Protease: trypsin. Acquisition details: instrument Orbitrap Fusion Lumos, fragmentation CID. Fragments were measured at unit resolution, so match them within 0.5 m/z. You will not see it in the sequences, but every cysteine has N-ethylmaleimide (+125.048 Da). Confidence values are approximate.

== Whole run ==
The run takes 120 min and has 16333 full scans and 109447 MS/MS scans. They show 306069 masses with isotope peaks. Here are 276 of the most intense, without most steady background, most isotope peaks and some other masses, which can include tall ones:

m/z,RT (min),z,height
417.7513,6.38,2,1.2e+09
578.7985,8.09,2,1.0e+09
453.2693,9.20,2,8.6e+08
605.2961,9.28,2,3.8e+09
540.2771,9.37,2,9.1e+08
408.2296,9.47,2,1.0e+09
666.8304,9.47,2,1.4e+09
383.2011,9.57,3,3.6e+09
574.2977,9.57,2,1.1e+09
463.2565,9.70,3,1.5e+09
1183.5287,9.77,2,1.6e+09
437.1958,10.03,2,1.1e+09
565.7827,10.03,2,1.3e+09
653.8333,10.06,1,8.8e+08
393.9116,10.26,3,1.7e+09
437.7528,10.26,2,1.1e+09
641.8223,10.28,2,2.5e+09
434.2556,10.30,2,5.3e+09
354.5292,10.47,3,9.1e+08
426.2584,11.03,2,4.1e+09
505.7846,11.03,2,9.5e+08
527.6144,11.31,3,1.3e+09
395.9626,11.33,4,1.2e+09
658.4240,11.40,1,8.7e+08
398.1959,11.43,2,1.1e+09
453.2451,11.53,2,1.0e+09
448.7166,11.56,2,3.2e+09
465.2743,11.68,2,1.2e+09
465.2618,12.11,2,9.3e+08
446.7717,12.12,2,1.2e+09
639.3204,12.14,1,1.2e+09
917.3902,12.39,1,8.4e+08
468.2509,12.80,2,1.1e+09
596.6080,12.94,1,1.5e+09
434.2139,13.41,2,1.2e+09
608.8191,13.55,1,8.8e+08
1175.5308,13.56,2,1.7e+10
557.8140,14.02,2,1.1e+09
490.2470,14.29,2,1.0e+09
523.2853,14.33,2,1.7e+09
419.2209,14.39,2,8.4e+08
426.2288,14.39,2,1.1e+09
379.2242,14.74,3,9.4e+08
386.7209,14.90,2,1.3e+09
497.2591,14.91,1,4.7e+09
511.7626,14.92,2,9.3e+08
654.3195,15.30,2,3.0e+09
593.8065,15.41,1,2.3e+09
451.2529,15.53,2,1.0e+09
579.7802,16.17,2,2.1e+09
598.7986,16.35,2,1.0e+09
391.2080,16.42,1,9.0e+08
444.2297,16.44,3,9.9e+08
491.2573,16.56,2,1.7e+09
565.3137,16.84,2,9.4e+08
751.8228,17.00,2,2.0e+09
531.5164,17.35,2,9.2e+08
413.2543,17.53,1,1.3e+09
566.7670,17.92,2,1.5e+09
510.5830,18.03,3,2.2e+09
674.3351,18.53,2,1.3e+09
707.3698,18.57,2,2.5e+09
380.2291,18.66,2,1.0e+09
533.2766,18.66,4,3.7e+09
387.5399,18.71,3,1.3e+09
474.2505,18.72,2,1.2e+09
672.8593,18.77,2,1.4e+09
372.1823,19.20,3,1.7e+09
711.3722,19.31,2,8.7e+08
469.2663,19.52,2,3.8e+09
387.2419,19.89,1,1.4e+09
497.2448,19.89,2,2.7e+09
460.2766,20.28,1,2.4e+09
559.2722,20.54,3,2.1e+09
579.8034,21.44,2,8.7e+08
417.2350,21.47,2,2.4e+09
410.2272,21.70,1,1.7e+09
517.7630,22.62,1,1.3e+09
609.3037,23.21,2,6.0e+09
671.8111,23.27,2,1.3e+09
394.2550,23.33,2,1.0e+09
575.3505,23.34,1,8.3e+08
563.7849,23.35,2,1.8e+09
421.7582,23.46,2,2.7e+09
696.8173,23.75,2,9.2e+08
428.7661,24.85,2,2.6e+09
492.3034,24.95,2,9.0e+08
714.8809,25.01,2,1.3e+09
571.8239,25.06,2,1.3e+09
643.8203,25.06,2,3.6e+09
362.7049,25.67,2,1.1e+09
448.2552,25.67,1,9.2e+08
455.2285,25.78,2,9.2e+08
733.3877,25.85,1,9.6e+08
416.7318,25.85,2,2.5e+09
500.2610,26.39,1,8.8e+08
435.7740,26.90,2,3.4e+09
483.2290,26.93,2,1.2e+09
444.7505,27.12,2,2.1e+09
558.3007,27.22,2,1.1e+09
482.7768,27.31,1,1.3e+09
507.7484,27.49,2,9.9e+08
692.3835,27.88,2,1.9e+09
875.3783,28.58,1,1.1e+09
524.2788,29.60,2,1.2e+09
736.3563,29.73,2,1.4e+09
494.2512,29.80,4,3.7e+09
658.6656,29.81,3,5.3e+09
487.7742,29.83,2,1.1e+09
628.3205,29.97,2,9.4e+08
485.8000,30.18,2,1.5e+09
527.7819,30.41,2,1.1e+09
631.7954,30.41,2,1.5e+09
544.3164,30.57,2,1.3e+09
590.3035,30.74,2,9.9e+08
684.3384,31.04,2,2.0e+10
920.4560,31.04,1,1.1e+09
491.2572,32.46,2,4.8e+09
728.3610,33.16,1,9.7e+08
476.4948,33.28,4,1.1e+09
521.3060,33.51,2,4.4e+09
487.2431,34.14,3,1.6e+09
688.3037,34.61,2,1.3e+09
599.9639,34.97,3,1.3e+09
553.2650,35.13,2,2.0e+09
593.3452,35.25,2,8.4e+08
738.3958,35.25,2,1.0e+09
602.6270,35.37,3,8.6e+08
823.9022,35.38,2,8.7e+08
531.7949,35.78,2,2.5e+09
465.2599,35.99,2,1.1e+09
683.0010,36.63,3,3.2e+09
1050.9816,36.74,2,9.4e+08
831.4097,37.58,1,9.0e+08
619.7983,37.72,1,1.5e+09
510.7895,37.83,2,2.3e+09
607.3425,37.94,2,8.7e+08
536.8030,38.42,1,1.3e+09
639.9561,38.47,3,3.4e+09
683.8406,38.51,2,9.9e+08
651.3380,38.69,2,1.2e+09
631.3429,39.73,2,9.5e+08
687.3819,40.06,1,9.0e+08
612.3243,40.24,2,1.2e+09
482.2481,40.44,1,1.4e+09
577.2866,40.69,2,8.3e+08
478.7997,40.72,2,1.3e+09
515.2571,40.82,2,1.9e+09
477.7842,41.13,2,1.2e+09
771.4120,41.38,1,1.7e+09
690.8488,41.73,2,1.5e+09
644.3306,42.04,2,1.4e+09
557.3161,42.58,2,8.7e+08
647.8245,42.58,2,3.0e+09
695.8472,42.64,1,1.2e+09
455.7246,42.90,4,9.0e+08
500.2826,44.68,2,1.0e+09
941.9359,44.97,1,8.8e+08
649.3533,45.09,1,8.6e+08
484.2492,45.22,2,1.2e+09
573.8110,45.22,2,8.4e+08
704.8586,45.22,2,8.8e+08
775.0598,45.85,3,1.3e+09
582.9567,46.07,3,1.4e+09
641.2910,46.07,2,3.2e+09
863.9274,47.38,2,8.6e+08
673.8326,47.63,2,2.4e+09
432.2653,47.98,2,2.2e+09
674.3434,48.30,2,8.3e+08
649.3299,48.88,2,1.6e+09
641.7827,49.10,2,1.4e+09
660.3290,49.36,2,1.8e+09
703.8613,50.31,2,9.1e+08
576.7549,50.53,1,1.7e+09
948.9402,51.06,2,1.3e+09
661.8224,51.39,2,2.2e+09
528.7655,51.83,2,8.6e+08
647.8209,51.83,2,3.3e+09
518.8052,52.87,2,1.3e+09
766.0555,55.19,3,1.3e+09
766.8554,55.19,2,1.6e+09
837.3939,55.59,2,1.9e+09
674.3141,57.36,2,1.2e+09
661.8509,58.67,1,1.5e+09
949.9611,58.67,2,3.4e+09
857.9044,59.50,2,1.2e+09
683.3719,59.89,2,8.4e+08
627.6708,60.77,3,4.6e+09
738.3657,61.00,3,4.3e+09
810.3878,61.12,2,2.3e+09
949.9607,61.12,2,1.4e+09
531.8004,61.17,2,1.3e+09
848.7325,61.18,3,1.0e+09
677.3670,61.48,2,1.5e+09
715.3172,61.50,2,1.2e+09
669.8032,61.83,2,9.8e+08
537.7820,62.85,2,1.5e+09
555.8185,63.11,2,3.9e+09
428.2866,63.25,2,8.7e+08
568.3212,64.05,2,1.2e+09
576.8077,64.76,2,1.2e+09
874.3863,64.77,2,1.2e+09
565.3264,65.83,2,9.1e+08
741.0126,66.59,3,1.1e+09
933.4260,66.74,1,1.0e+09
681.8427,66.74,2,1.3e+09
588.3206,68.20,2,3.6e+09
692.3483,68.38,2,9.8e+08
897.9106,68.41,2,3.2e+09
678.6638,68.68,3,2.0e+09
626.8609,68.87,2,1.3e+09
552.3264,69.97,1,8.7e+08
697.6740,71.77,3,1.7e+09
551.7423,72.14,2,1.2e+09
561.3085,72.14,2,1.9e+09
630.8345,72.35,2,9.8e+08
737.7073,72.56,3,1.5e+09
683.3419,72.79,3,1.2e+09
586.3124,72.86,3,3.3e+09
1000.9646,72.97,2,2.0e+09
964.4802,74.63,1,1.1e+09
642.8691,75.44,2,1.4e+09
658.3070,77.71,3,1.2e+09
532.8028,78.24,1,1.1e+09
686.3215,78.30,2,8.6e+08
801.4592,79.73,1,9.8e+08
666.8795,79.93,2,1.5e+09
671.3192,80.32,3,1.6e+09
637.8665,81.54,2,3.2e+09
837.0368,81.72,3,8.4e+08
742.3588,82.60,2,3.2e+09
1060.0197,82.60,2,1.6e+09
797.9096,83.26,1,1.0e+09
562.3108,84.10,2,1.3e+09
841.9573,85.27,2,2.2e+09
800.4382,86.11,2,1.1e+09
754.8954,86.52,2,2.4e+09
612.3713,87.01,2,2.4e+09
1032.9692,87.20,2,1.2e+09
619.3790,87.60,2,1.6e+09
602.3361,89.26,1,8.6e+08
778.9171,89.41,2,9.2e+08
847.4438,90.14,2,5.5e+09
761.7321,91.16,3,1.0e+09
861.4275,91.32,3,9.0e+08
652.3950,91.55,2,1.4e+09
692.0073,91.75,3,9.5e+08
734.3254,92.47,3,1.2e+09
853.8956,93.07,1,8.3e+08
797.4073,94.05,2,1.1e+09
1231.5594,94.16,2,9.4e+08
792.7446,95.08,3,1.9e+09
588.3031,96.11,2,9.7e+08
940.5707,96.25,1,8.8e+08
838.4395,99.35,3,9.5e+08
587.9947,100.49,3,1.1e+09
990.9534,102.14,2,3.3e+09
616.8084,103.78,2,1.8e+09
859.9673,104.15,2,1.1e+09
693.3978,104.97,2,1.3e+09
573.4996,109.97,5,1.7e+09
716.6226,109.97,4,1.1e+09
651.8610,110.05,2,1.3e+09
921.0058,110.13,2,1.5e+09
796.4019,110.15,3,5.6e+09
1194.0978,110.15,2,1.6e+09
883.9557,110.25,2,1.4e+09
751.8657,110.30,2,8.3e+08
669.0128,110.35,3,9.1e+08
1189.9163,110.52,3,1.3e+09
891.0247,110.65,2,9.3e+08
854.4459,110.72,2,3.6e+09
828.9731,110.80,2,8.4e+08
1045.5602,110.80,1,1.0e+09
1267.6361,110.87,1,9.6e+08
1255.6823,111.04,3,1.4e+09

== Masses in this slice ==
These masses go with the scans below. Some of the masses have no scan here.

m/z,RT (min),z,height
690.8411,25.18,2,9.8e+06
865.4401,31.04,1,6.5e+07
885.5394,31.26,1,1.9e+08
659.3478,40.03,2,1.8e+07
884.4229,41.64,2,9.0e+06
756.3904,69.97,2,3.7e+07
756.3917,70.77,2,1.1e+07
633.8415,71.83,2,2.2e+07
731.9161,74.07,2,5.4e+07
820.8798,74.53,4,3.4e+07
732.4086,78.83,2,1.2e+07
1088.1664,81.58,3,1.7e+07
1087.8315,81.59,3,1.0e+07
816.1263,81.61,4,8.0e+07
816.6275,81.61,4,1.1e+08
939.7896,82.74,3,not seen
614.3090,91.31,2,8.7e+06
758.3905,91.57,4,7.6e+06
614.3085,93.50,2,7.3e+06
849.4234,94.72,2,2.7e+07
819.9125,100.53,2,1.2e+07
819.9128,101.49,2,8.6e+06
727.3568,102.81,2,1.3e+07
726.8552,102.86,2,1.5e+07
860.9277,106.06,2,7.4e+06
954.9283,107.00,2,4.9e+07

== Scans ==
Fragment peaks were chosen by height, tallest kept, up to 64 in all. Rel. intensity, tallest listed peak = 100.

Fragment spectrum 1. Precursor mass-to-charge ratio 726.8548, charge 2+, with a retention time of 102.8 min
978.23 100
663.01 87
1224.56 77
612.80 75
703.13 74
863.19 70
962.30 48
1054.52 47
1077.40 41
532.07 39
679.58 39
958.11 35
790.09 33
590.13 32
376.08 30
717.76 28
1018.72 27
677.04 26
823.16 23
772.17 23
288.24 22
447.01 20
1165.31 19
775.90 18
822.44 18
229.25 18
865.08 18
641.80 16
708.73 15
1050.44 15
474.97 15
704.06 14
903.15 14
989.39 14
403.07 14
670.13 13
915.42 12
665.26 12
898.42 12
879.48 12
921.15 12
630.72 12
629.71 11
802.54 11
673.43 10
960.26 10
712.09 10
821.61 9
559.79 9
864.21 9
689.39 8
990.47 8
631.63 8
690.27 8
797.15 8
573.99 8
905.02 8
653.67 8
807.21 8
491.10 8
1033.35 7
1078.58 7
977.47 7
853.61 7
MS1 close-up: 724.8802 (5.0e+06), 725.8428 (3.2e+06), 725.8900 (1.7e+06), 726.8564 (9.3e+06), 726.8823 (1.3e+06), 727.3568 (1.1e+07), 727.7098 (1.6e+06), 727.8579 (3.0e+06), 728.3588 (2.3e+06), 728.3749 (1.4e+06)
Assignments: y2 +IR 288.24, y3 +D 403.07, y4 +E 532.07, y5 +M 663.01, y7 +SI 863.19, y8 +D 978.23, y9 +V 1077.40, y10 +F 1224.56, y10(2+) 612.80, b3 +VEF 376.08, b4 +V 474.97, b5 +D 590.13, b6 +S 677.04, b7 +I 790.09, b8 +M 921.15, b9 +E 1050.44, b10 +D 1165.31, y8-H2O 960.26, b7-H2O 772.17, b8-H2O 903.15, b9-NH3 1033.35, a4 447.01, p-H2O(2+) 717.76, y7 iso1 864.21, y9 iso1 1078.58
Shortlist: {"VEFVDSIMEDIR": 0.99}

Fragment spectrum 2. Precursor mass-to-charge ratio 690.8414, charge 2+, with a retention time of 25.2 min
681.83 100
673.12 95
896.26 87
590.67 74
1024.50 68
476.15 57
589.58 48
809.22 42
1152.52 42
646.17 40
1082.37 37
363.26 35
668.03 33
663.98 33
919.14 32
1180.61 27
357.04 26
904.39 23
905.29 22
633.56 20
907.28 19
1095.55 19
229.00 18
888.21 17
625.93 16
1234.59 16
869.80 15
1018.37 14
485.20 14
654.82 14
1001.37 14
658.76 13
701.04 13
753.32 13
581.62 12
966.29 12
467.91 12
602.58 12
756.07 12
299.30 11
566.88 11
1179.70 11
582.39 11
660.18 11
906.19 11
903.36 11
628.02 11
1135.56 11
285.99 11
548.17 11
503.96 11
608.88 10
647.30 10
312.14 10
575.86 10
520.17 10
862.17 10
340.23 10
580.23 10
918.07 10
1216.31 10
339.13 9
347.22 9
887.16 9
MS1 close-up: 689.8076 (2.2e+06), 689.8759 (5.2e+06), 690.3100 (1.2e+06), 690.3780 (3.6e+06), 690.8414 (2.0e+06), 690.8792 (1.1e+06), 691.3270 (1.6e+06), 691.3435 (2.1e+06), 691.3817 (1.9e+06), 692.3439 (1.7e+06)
Assignments: y3 +SEK 363.26, y4 +L 476.15, y6 +GI 646.17, y7 +Y 809.22, y8 +S 896.26, y9 +Q 1024.50, y10 +A 1095.55, y10(2+) 548.17, y11 +G 1152.52, b2 +NN 229.00, b3 +G 285.99, b4 +A 357.04, b5 +Q 485.20, b10 1018.37, b12 +SE 1234.59, y11-NH3 1135.56, b4-H2O 339.13, b9-H2O 887.16, b9-NH3 888.21, b10-NH3 1001.37, p-H2O(2+) 681.83, y6 iso1 647.30
Shortlist: {"NNGAQSYGILSEK": 0.99}

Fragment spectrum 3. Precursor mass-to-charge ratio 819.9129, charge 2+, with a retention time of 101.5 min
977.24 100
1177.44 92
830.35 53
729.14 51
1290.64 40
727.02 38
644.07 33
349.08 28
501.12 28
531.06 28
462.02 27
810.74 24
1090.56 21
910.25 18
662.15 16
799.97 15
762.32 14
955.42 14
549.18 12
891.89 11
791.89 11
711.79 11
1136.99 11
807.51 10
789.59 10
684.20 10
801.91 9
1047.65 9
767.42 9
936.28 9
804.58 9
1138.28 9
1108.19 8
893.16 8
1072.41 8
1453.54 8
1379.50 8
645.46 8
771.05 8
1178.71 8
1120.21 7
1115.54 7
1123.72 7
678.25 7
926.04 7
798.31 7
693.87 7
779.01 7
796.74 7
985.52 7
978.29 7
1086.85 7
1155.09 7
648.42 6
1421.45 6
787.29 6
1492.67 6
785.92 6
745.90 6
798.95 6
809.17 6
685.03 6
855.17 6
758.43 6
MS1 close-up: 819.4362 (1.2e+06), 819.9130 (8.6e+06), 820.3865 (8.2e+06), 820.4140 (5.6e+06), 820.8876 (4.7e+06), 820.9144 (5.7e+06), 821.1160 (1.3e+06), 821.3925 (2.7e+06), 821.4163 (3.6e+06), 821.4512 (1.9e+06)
Assignments: y5 501.12, y6 +C 729.14, y7 +T 830.35, y8 +F 977.24, y9 +I 1090.56, y10 +S 1177.44, y11 +I 1290.64, y12 +Y 1453.54, y12(2+) 727.02, b3 +NAY 349.08, b4 +I 462.02, b5 +S 549.18, b6 +I 662.15, b7 +F 809.17, b8 +T 910.25, b9 +C 1138.28, b12 +PSV 1421.45, b13 +A 1492.67, y9-H2O 1072.41, b5-H2O 531.06, b6-H2O 644.07, b8-NH3 893.16, b9-H2O 1120.21, p-H2O(2+) 810.74, y8 iso1 978.29
Shortlist: {"NAYISIFTCPSVAK": 0.99}

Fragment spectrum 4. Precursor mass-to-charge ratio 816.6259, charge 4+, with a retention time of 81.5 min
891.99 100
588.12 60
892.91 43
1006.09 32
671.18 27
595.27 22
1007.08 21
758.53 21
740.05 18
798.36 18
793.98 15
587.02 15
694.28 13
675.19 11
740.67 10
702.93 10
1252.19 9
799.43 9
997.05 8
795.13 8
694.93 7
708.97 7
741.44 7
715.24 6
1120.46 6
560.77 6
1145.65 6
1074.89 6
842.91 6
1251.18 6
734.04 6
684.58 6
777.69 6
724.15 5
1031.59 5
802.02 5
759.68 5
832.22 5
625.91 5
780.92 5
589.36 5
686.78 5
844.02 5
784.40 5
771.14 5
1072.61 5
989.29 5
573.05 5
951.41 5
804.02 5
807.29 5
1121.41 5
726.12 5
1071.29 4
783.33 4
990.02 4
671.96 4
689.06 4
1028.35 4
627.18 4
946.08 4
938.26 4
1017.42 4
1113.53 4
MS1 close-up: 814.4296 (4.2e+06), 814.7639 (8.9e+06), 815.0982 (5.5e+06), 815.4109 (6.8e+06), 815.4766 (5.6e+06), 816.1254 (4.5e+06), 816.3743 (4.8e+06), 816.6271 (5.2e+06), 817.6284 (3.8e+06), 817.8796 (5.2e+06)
Assignments: y7 783.33, y9 +PA 951.41, y11 +HG 1145.65, y14(2+) +GAN 694.28, y16(2+) +AQ 793.98, y18(2+) +PV 891.99, y18(3+) 595.27, y19(2+) +C 1006.09, y19(3+) 671.18, b9 1120.46, b11(2+) +MC 740.67, y19-H2O(2+) 997.05, y15(2+) or y21(3+) 758.53, b9 iso1 1121.41
Shortlist: {"MIYSHEVEMMCPVAQGANHGPAPIPEEAK picked at isotope +2": 0.90}

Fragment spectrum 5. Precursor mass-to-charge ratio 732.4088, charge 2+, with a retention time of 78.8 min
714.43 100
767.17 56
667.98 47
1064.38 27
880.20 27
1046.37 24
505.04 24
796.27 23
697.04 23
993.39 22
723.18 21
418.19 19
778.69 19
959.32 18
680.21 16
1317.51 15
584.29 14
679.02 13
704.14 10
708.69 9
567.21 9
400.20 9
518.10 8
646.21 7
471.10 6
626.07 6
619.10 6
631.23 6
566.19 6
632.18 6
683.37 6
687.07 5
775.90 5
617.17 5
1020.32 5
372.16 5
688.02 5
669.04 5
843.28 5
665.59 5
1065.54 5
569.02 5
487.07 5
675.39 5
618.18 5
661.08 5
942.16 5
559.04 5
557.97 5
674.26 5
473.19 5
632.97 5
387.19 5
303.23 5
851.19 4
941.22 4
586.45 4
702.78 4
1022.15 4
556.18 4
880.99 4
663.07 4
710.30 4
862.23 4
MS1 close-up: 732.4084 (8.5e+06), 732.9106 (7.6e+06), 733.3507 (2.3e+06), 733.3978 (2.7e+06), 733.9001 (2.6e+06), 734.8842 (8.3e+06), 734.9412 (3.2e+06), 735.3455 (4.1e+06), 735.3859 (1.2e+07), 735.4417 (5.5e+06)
Assignments: y4 418.19, y5 +S 505.04, y6 +Y 667.98, y7 +V 767.17, y8 +I 880.20, y9 +L 993.39, y10 +A 1064.38, y12(2+) +NI 646.21, b5 471.10, b6 +L 584.29, b8 +IV 796.27, b9 +Y 959.32, b10 +S 1046.37, b13 +N[Deamidated]GV 1317.51, y5-H2O 487.07, y8-H2O 862.23, b6-H2O 566.19, b6-NH3 567.21, b7-NH3 680.21, a4 372.16, a6 556.18, p-H2O(2+) 723.18, y6 iso1 669.04, y10 iso1 1065.54
Shortlist: {"TANIALIVYSN[Deamidated]GVK": 0.98}

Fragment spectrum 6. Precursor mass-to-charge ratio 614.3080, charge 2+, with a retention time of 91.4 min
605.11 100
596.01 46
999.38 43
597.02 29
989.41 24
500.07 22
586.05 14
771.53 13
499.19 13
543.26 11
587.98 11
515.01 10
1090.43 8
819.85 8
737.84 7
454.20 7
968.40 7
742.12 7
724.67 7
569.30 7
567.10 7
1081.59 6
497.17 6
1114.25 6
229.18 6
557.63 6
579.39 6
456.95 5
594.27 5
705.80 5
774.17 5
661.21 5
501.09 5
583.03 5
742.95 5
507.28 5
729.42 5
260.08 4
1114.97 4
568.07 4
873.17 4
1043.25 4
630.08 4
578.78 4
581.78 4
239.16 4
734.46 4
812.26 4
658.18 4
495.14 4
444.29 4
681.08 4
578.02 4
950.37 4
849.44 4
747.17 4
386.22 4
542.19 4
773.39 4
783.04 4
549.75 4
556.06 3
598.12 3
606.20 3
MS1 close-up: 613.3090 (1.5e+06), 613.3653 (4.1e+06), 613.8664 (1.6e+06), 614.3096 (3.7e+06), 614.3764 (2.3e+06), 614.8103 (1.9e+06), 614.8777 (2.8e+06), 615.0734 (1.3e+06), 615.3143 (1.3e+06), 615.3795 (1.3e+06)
Assignments: y2 +IK 260.08, y4 +AI 444.29, y5 +V 543.26, y6 +C 771.53, y7 +C 999.38, y7(2+) 500.07, b2 +LD 229.18, b7 968.40, b8 +I 1081.59, b7-H2O 950.37, p-H2O(2+) 605.11
Shortlist: {"LDCCVAIIK": 0.99}

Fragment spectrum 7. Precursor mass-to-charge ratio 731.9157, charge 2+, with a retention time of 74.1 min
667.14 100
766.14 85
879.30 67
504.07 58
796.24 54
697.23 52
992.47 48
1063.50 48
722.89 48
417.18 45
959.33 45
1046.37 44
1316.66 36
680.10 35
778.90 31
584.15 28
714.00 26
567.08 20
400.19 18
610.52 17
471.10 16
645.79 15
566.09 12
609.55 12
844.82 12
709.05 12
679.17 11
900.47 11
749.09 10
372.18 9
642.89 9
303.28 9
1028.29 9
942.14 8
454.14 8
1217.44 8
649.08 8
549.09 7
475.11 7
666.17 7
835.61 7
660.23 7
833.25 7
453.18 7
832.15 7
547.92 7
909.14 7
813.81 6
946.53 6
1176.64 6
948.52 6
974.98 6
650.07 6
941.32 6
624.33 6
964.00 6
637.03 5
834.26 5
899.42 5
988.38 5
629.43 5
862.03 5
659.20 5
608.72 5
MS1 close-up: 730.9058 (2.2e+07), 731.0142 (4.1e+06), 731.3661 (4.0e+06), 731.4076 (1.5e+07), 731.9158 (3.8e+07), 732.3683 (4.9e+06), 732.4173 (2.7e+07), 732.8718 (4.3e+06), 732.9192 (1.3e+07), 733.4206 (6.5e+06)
Relative to scan 5, the neutral mass is about 0.99 Da lighter. Recurring here: scan 5's b5, b6, b8, b9, b10 and y12(2+).
Assignments: y3 +GVK 303.28, y4 +N 417.18, y5 +S 504.07, y6 +Y 667.14, y7 +V 766.14, y8 +I 879.30, y9 +L 992.47, y10 +A 1063.50, y11 +I 1176.64, y12(2+) +N 645.79, b4 400.19, b5 +A 471.10, b6 +L 584.15, b7 +I 697.23, b8 +V 796.24, b9 +Y 959.33, b10 +S 1046.37, b12 +NG 1217.44, b13 +V 1316.66, y6-H2O 649.08, y7-NH3 749.09, b5-H2O 453.18, b5-NH3 454.14, b6-H2O 566.09, b6-NH3 567.08, b7-H2O 679.17, b9-H2O 941.32, b10-H2O 1028.29, a4 372.18, p-H2O(2+) 722.89
Shortlist: {"TANIALIVYSNGVK": 0.99}

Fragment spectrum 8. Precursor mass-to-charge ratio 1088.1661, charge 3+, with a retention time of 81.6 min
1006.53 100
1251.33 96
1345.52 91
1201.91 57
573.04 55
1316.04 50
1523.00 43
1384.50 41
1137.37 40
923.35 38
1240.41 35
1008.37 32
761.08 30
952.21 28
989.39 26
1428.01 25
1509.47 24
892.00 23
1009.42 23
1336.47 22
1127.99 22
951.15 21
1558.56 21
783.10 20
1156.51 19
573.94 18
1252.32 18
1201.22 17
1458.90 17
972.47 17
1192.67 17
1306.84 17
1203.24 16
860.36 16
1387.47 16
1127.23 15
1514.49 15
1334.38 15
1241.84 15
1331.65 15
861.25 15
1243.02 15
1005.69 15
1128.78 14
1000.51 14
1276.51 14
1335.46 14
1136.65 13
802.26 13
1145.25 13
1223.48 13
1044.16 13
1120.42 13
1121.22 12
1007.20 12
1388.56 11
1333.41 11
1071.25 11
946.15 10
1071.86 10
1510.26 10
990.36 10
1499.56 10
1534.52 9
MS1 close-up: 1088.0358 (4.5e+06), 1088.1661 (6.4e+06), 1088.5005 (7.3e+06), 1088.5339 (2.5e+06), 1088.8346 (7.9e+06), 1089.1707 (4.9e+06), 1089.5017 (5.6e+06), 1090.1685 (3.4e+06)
Assignments: y5 573.04, y7 +PI 783.10, y9 +PA 951.15, y10 +G 1008.37, y11 +H 1145.25, y20(2+) 1071.86, y21(2+) +M 1137.37, y22(2+) +E 1201.91, y24(2+) +EV 1316.04, y25(2+) +H 1384.50, y25(3+) 923.35, y26(2+) +S 1428.01, y27(2+) +Y 1509.47, b6 761.08, b19(2+) 1127.99, b20(2+) +G 1156.51, b22(2+) +PA 1240.41, b24(2+) +PI 1345.52, b26(2+) +PE 1458.90, b27(2+) +E 1523.00, b28(2+) +A 1558.56, b24-H2O(2+) 1336.47, y19(2+) or y27(3+) 1006.53, b10 or y23(2+) 1251.33, y5 iso1 573.94, y10 iso1 1009.42
Shortlist: {"MIYSHEVEMMCPVAQGAN[Deamidated]HGPAPIPEEAK": 0.80, "MIYSHEVEMMCPVAQ[Deamidated]GANHGPAPIPEEAK": 0.05}

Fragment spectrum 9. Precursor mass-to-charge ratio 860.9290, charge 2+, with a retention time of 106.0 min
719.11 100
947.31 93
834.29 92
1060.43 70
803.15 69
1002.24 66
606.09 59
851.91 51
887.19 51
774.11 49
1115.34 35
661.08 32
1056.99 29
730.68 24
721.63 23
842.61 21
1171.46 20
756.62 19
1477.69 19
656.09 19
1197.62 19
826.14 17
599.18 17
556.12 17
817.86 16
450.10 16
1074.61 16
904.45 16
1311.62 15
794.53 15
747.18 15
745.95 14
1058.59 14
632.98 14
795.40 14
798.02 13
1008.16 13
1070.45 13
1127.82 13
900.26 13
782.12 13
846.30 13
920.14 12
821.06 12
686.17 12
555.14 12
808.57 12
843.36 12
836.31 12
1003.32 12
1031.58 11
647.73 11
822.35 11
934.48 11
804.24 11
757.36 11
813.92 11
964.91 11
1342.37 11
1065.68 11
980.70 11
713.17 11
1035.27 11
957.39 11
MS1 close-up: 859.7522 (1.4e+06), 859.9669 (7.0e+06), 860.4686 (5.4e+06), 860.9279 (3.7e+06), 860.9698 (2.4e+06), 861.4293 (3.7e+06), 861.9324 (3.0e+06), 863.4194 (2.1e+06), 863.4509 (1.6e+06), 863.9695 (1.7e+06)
Assignments: y4 450.10, y6 +GV 606.09, y7 +I 719.11, y8 +D 834.29, y9 +I 947.31, y10 +L 1060.43, y11 +H 1197.62, y11(2+) 599.18, y12 +N 1311.62, y14(2+) +YM 803.15, b5 661.08, b6 +L 774.11, b7 +I 887.19, b8 +D 1002.24, b9 +I 1115.34, b12 +GVA 1342.37, a5 632.98, p-H2O(2+) 851.91, b8 iso1 1003.32
Shortlist: {"DYMNHLIDIGVAGFR": 0.99}

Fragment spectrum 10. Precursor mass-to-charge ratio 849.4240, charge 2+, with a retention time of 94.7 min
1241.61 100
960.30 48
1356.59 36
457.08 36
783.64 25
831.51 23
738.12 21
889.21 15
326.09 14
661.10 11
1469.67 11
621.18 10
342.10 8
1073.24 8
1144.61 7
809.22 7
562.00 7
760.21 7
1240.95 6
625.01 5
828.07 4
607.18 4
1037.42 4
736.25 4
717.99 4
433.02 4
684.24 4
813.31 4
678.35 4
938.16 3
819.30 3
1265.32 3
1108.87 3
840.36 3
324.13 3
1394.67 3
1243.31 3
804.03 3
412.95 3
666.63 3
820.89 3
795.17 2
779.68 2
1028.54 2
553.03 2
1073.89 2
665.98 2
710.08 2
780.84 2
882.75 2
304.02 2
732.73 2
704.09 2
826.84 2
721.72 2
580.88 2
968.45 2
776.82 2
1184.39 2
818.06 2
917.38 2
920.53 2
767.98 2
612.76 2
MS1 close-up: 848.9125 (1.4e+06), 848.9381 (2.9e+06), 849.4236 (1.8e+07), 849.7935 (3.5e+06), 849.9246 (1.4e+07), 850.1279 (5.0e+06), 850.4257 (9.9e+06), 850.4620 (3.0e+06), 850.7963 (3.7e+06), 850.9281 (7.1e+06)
Assignments: y2 +ER 304.02, y3 +E 433.02, y4 +E 562.00, y5 +V 661.10, y6 +V 760.21, y7 +E 889.21, y8 +A 960.30, y9 +I 1073.24, y10 +A 1144.61, y11 +P 1241.61, y11(2+) 621.18, y12 +D 1356.59, y13 +I 1469.67, y14(2+) +P 783.64, b3 +MPI 342.10, b4 +D 457.08, b6 +PA 625.01, b7 +I 738.12, b8 +A 809.22, b9 +E 938.16, b10 +V 1037.42, b12 +VE 1265.32, b13 +E 1394.67, b3-H2O 324.13, b6-H2O 607.18, p-H2O(2+) 840.36
Shortlist: {"MPIDPAIAEVVEEER": 0.99}

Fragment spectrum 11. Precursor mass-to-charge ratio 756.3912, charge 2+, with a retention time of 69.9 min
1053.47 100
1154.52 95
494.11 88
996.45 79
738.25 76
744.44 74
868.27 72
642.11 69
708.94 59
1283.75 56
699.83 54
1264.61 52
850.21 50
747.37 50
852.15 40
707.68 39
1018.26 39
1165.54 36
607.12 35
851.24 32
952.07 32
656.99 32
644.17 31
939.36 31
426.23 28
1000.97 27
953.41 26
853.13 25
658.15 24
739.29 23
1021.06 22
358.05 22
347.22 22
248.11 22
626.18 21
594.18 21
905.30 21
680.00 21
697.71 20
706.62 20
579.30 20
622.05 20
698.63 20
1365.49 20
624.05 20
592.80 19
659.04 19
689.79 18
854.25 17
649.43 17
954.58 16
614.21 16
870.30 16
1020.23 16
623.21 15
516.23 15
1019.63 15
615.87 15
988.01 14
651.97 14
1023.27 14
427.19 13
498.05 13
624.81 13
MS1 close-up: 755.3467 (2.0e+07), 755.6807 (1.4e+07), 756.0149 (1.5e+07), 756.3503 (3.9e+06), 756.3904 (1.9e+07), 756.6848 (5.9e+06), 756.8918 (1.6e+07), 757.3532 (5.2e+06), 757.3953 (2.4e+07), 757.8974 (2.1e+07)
Assignments: y2 +TK 248.11, y3 +V 347.22, y4 +F 494.11, y5 +L 607.12, y7 +NF 868.27, y8 +A 939.36, y9 +G 996.45, y10 +G 1053.47, y11 +T 1154.52, y12 +E 1283.75, y12(2+) 642.11, b3 +VEE 358.05, b5 +TG 516.23, b7 +GA 644.17, b9 +NF 905.30, b10 +L 1018.26, b11 +F 1165.54, b12 +V 1264.61, b13 +T 1365.49, b5-H2O 498.05, b7-H2O 626.18, p-H2O(2+) 747.37
Shortlist: {"VEETGGANFLFVTK": 0.99}

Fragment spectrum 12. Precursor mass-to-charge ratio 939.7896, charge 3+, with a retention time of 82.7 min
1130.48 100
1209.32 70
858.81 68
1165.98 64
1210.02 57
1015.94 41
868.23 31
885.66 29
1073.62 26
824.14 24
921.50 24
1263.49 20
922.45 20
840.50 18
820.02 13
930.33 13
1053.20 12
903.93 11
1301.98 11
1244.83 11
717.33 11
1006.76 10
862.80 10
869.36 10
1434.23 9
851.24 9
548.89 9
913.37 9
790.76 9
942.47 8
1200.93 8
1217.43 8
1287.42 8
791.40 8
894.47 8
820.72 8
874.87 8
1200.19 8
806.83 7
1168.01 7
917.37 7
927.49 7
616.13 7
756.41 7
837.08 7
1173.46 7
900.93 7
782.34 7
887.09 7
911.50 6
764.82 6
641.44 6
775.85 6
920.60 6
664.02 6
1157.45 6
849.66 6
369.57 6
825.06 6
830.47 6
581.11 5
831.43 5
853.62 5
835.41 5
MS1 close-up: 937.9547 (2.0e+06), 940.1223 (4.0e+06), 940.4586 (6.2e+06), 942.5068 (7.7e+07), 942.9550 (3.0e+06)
Assignments: y5 641.44, y10(2+) 548.89, y14(2+) 756.41, y15(2+) +Q 820.72, y17(2+) +LM 942.47, y18(2+) +F 1015.94, y19(2+) +D 1073.62, y20(2+) +N 1130.48, y21(2+) +A 1165.98, y22(2+) +S 1209.32, y25(2+) +GGA 1301.98, y7-H2O 791.40, b10-NH3 917.37
Shortlist: {"VDGGASANDFLMQTQADLSSAPVNRPR": 0.99}

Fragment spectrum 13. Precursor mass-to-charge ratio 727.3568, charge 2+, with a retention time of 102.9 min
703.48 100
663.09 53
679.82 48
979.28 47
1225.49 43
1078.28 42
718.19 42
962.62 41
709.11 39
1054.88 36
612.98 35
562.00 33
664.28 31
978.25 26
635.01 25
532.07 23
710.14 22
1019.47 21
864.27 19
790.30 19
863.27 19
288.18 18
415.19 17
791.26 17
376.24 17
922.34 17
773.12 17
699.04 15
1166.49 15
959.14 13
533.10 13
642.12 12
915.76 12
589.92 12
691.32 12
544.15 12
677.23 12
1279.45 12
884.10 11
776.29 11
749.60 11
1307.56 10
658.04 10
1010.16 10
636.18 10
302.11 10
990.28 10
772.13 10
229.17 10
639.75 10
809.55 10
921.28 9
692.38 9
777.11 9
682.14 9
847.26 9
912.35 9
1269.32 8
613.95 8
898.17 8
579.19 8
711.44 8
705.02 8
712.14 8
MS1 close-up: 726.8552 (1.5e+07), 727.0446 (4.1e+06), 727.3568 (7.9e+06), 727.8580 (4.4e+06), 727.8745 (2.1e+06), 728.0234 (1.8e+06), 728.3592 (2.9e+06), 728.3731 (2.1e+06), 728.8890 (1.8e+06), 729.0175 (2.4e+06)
Assignments: y2 +IR 288.18, y4 +ED 532.07, y5 +M 663.09, y6 +I 776.29, y7 +S 863.27, y8 +D 978.25, y10(2+) +FV 612.98, b2 +VE 229.17, b3 +F 376.24, b5 +VD 589.92, b7 +SI 790.30, b8 +M 921.28, b7-H2O 772.13, b6 or y11(2+) 677.23, p-H2O(2+) 718.19
Shortlist: {"VEFVDSIMEDIR picked at isotope +1": 0.99}

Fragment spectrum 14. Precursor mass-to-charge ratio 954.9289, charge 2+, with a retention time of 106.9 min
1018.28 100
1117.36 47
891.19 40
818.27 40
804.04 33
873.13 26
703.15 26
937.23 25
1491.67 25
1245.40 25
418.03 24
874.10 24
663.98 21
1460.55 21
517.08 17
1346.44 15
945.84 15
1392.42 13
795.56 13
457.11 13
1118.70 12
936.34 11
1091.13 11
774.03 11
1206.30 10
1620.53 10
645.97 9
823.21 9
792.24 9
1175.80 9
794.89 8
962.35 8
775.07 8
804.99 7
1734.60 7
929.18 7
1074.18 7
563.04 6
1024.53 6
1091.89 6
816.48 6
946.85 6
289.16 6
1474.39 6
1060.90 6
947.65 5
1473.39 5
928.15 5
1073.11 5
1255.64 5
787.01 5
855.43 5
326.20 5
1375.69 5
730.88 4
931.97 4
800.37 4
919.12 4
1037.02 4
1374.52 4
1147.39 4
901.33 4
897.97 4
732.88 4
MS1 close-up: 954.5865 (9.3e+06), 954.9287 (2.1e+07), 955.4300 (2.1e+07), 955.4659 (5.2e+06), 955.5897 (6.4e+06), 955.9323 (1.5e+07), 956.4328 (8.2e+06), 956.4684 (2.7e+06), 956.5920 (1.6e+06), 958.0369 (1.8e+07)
Assignments: y2 +NR 289.16, y3 +E 418.03, y4 +V 517.08, y5 +W 703.15, y6 +D 818.27, y8 +AE 1018.28, y9 +V 1117.36, y10 +Q 1245.40, y11 +T 1346.44, y12 +N 1460.55, y12(2+) 730.88, y13(2+) +F 804.04, b4 563.04, b5 +T 663.98, b6 +Q 792.24, b7 +V 891.19, b8 +A 962.35, b10 +ED 1206.30, b11 +W 1392.42, b12 +V 1491.67, b13 +E 1620.53, b14 +N 1734.60, y7-H2O 929.18, b5-H2O 645.97, b6-H2O 774.03, b7-H2O 873.13, b9-NH3 1074.18, b11-H2O 1374.52, b12-H2O 1473.39, b12-NH3 1474.39, p-H2O(2+) 945.84
Shortlist: {"DWFNTQVAEDWVENR": 0.99}

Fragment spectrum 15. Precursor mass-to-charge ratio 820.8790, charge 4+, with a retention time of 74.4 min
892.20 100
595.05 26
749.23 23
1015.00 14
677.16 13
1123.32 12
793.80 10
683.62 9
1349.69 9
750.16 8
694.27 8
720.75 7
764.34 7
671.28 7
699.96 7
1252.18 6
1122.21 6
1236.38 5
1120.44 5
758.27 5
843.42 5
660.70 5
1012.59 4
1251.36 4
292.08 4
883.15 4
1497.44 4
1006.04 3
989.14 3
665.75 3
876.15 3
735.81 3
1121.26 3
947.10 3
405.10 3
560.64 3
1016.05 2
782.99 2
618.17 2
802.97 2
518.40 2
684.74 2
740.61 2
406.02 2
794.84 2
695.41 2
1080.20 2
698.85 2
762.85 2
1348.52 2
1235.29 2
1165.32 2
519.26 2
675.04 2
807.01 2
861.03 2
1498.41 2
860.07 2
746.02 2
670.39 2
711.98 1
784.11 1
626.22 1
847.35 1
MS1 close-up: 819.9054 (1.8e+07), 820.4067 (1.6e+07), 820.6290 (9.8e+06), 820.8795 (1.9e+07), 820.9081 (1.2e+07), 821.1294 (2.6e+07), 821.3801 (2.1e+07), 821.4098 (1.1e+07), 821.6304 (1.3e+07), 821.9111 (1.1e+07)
Assignments: y14(2+) 694.27, y16(2+) +AQ 793.80, y18(2+) +PV 892.20, y18(3+) 595.05, b9 1120.44, y15-H2O(2+) 749.23, b27-H2O(3+) 1015.00, b9 iso1 1121.26
Shortlist: {"MIYSHEVEMM[Oxidation]CPVAQGANHGPAPIPEEAK picked at isotope +3": 0.70, "MIYSHEVEM[Oxidation]MCPVAQGANHGPAPIPEEAK picked at isotope +3": 0.10, "M[Oxidation]IYSHEVEMMCPVAQGANHGPAPIPEEAK picked at isotope +3": 0.05}
The peaks do not settle the modification site.

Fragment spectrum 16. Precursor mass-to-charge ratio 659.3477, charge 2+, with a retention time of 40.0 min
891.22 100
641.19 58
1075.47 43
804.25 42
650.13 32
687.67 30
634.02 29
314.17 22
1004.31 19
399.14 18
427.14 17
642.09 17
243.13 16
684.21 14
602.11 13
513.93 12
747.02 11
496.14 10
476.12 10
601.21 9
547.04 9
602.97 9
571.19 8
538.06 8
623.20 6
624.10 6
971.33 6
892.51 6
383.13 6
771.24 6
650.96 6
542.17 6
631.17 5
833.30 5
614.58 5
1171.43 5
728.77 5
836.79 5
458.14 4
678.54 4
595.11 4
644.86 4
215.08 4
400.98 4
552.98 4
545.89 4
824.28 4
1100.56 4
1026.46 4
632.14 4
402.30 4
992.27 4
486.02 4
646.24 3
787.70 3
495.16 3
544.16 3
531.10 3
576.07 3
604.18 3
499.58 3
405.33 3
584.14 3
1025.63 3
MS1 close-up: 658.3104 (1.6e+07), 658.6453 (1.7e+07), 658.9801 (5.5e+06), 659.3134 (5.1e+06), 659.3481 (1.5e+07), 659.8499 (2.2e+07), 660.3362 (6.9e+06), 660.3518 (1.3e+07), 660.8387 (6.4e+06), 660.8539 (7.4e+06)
Assignments: y4 476.12, y5 +A 547.04, y6 +S 634.02, y7 +L 747.02, y8 +G 804.25, y9 +S 891.22, y10 +L 1004.31, y11 +A 1075.47, y11(2+) 538.06, b2 +LE 243.13, b3 +A 314.17, b4 +L 427.14, b5 +S 513.93, b6 +G 571.19, b7 +L 684.21, b8 +S 771.24, b10 +AE 971.33, b11 +E 1100.56, b12 +A 1171.43, y4-H2O 458.14, b5-H2O 496.14, b9-H2O 824.28, a2 215.08, a4 399.14, p-H2O(2+) 650.13
Shortlist: {"LEALSGLSAEEAK": 0.99}

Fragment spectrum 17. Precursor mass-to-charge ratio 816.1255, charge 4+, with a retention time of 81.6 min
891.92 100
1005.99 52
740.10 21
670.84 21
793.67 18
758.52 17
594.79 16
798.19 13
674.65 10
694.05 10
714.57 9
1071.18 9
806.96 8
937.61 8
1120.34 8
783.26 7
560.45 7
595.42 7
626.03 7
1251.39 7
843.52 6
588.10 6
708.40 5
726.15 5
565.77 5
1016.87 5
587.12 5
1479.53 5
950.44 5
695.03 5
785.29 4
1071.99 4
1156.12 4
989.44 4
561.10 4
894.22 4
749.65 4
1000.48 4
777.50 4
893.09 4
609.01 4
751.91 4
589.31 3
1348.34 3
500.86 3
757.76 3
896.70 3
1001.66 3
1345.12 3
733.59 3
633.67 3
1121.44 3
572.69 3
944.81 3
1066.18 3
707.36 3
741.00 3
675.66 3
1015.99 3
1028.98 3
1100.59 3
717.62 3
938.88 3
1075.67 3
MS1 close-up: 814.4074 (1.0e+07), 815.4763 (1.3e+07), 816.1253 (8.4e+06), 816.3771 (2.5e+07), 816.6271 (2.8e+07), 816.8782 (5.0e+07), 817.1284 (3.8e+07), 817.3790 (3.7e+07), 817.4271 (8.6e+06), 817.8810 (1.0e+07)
Assignments: y7 783.26, y14(2+) 694.05, y16(2+) +AQ 793.67, y17(2+) +V 843.52, y18(2+) +P 891.92, y19(2+) +C 1005.99, y20(2+) +M 1071.18, y20(3+) 714.57, b8 989.44, b9 +M 1120.34, b10 +M 1251.39, b11 +C 1479.53, b11(2+) 740.10, b15(2+) 937.61, b20(2+) 1156.12, b24(2+) 1345.12, y15(2+) or y21(3+) 758.52, b9 iso1 1121.44
Shortlist: {"MIYSHEVEMMCPVAQGANHGPAPIPEEAK": 0.90}

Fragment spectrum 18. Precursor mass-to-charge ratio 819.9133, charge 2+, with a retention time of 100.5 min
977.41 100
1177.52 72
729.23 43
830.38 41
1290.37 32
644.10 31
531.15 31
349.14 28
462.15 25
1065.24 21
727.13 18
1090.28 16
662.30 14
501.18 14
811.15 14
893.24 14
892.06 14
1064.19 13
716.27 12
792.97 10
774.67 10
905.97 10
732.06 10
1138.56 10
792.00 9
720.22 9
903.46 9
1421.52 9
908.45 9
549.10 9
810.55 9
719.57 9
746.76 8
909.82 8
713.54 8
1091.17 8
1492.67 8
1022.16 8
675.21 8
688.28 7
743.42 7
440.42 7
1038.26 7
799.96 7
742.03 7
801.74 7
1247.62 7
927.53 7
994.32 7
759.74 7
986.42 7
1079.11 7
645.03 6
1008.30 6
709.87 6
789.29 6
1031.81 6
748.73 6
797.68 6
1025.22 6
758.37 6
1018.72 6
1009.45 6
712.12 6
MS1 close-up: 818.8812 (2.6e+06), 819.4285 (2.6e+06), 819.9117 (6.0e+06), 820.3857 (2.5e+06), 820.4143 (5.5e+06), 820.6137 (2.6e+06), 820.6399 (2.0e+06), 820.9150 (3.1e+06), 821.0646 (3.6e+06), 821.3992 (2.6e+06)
The same precursor as scan 3. Shared peaks include scan 3's b13, y5, y6, y7, y8, y9, y10 and y11.
Assignments: y5 501.18, y6 +C 729.23, y7 +T 830.38, y8 +F 977.41, y9 +I 1090.28, y10 +S 1177.52, y11 +I 1290.37, b3 +NAY 349.14, b4 +I 462.15, b5 +S 549.10, b6 +I 662.30, b9 +FTC 1138.56, b12 +PSV 1421.52, b13 +A 1492.67, y6-NH3 712.12, b5-H2O 531.15, b6-H2O 644.10, b8-NH3 893.24, p-H2O(2+) 811.15, b6-H2O iso1 645.03, y9 iso1 1091.17
Shortlist: {"NAYISIFTCPSVAK": 0.99}

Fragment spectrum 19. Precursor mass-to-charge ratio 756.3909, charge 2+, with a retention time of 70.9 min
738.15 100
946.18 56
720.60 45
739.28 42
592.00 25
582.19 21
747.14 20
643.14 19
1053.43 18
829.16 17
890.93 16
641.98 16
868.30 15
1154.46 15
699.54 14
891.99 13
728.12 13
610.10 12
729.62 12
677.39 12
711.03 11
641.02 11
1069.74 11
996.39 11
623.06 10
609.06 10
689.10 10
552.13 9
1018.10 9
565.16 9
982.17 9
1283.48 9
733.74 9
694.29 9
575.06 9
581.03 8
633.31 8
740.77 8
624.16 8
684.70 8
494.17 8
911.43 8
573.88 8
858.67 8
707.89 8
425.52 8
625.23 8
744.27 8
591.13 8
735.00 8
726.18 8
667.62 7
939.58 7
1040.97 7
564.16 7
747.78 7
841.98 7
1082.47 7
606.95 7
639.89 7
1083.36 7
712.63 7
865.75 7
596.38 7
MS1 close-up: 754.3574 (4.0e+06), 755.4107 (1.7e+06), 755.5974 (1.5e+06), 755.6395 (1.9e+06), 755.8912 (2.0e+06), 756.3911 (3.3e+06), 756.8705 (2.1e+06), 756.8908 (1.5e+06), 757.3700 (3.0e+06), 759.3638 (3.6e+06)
Same precursor as scan 11. Shared peaks include that scan's y4, y7, y8, y9, y10, y11 and y12.
Assignments: y4 494.17, y7 +NFL 868.30, y8 +A 939.58, y9 +G 996.39, y10 +G 1053.43, y11 +T 1154.46, y12 +E 1283.48, p-H2O(2+) 747.14
Shortlist: {"VEETGGANFLFVTK": 0.90}

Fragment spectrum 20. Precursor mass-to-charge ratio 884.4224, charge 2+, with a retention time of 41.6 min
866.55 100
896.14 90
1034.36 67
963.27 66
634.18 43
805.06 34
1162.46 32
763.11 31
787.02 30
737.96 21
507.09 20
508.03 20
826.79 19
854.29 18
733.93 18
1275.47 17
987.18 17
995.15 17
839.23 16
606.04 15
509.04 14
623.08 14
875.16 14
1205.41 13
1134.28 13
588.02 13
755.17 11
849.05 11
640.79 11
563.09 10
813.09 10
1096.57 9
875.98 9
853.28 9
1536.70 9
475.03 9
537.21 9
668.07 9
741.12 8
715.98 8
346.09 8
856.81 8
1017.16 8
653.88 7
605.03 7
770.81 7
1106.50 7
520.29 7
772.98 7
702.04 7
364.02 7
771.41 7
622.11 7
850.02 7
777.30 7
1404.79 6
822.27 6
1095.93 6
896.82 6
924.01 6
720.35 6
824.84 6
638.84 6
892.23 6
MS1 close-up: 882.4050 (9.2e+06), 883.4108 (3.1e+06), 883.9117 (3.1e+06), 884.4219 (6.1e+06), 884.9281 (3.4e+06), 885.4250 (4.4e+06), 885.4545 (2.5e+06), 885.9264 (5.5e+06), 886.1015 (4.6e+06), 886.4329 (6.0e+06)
Assignments: y5 520.29, y6 +N 634.18, y7 +E 763.11, y9 +SL 963.27, y10 +A 1034.36, y11 +Q 1162.46, y12 +L 1275.47, b3 +EYA 364.02, b5 +EL 606.04, b6 +Q 733.93, b7 +A 805.06, b8 +S 892.23, b10 +LE 1134.28, y10-NH3 1017.16, b3-H2O 346.09, b4-H2O 475.03, b5-H2O 588.02, b6-H2O 715.98, b7-H2O 787.02, b9-H2O 987.18, a7 777.30
Shortlist: {"EYAELQASLENTSGQK": 0.99}

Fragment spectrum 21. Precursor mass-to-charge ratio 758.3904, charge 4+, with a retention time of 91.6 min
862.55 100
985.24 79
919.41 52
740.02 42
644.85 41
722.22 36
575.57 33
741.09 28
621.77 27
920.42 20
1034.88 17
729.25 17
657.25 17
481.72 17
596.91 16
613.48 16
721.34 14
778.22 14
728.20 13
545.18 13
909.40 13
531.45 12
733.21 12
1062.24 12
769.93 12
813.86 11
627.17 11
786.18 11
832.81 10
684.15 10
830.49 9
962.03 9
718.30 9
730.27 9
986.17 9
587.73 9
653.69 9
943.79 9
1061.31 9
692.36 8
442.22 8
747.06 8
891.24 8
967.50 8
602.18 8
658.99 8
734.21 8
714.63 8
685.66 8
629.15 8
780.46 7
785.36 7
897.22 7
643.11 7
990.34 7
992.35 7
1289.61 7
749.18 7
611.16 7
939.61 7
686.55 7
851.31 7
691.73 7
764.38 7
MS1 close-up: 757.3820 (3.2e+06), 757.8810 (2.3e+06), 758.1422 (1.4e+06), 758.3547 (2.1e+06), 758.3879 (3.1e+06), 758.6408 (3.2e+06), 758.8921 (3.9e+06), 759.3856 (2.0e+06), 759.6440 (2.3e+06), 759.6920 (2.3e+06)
Assignments: y13(2+) 722.22, y15(2+) +AI 813.86, y16(2+) +P 862.55, y16(3+) 575.57, y17(2+) +N 919.41, y17(3+) 613.48, y18(2+) +M 985.24, y18(3+) 657.25, y19(2+) +V 1034.88, y20(3+) +E 733.21, b6 718.30, b9(2+) +DEV 531.45, b10(2+) +M 596.91, b26(3+) 962.03, b11-NH3 1289.61, b14-H2O(2+) 785.36, b8(2+) or y13(3+) 481.72
Shortlist: {"ARTYILDEVMNPAIAEPRPEVGEYAPK picked at isotope +1": 0.90}

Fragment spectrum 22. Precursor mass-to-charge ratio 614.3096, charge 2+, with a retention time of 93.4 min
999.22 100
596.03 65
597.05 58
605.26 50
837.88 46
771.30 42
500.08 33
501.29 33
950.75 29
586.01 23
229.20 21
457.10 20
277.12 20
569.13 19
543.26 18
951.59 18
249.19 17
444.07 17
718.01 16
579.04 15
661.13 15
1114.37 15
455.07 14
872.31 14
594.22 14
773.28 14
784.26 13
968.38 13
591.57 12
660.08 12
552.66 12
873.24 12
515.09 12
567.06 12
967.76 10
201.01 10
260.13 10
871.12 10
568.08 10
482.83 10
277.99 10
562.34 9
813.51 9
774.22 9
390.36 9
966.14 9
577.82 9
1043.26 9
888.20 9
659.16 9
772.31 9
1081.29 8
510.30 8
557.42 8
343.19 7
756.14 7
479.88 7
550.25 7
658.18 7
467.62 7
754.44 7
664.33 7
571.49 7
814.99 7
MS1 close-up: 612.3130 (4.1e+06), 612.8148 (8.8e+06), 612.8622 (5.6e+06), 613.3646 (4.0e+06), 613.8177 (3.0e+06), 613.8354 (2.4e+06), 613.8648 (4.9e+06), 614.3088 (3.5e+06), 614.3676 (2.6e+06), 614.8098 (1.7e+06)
The same precursor as scan 6, but 2 min later. Shared peaks include that scan's b7, b8, y2, y4, y5, y6, y7 and y7(2+).
Assignments: y2 +IK 260.13, y4 +AI 444.07, y5 +V 543.26, y6 +C 771.30, y7 +C 999.22, y7(2+) 500.08, y8 +D 1114.37, b3 +LDC 457.10, b5 +CV 784.26, b7 +AI 968.38, b8 +I 1081.29, y6-NH3 754.44, a2 201.01, a5 756.14, p-H2O(2+) 605.26, y6 iso1 772.31
Shortlist: {"LDCCVAIIK": 0.99}

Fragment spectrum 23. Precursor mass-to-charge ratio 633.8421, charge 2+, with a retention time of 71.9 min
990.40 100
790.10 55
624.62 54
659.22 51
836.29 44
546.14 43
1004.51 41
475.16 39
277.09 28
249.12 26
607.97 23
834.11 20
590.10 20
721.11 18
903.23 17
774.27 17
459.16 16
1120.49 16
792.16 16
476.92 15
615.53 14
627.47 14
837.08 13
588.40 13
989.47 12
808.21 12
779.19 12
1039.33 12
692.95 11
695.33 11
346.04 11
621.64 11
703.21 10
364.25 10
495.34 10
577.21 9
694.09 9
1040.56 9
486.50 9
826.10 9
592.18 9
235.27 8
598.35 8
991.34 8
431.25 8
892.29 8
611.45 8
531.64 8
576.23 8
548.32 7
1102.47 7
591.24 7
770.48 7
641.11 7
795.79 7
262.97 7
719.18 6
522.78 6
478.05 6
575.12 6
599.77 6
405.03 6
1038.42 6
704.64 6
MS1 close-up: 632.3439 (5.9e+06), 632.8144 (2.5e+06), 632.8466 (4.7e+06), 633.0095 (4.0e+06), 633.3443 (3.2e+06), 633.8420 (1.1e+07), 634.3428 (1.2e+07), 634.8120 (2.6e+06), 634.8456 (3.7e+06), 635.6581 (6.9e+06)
Assignments: y4 475.16, y5 +A 546.14, y6 +L 659.22, y7 +M 790.10, y8 +I 903.23, y9 +S 990.40, b2 +YL 277.09, b4 +SI 476.92, b5 +M 607.97, b6 +L 721.11, b7 +A 792.16, b10 +DNV 1120.49, y6-H2O 641.11, b3-H2O 346.04, b4-H2O 459.16, b5-H2O 590.10, b6-H2O 703.21, b7-H2O 774.27, b10-H2O 1102.47, a2 249.12, p-H2O(2+) 624.62, b4 iso1 478.05, b5-H2O iso1 591.24, y9 iso1 991.34
Shortlist: {"YLSIMLADNVK": 0.99}

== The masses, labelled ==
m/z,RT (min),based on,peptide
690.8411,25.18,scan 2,NNGAQSYGILSEK
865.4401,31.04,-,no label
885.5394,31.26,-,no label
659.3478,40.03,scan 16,LEALSGLSAEEAK
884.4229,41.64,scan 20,EYAELQASLENTSGQK
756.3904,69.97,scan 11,VEETGGANFLFVTK
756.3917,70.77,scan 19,VEETGGANFLFVTK
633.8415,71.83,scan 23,YLSIMLADNVK
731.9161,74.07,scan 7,TANIALIVYSNGVK
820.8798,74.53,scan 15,MIYSHEVEMM[Oxidation]CPVAQGANHGPAPIPEEAK picked at isotope +3 (site uncertain)
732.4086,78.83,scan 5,TANIALIVYSN[Deamidated]GVK
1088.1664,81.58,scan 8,MIYSHEVEMMCPVAQGAN[Deamidated]HGPAPIPEEAK (uncertain)
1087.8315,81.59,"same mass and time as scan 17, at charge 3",MIYSHEVEMMCPVAQGANHGPAPIPEEAK
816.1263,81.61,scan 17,MIYSHEVEMMCPVAQGANHGPAPIPEEAK
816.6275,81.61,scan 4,MIYSHEVEMMCPVAQGANHGPAPIPEEAK picked at isotope +2
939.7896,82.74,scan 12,VDGGASANDFLMQTQADLSSAPVNRPR
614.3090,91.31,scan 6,LDCCVAIIK
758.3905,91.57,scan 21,ARTYILDEVMNPAIAEPRPEVGEYAPK picked at isotope +1
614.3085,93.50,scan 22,LDCCVAIIK
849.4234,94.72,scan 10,MPIDPAIAEVVEEER
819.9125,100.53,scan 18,NAYISIFTCPSVAK
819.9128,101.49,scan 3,NAYISIFTCPSVAK
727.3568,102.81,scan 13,VEFVDSIMEDIR picked at isotope +1
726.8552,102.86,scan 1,VEFVDSIMEDIR
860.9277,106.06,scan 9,DYMNHLIDIGVAGFR
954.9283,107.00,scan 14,DWFNTQVAEDWVENR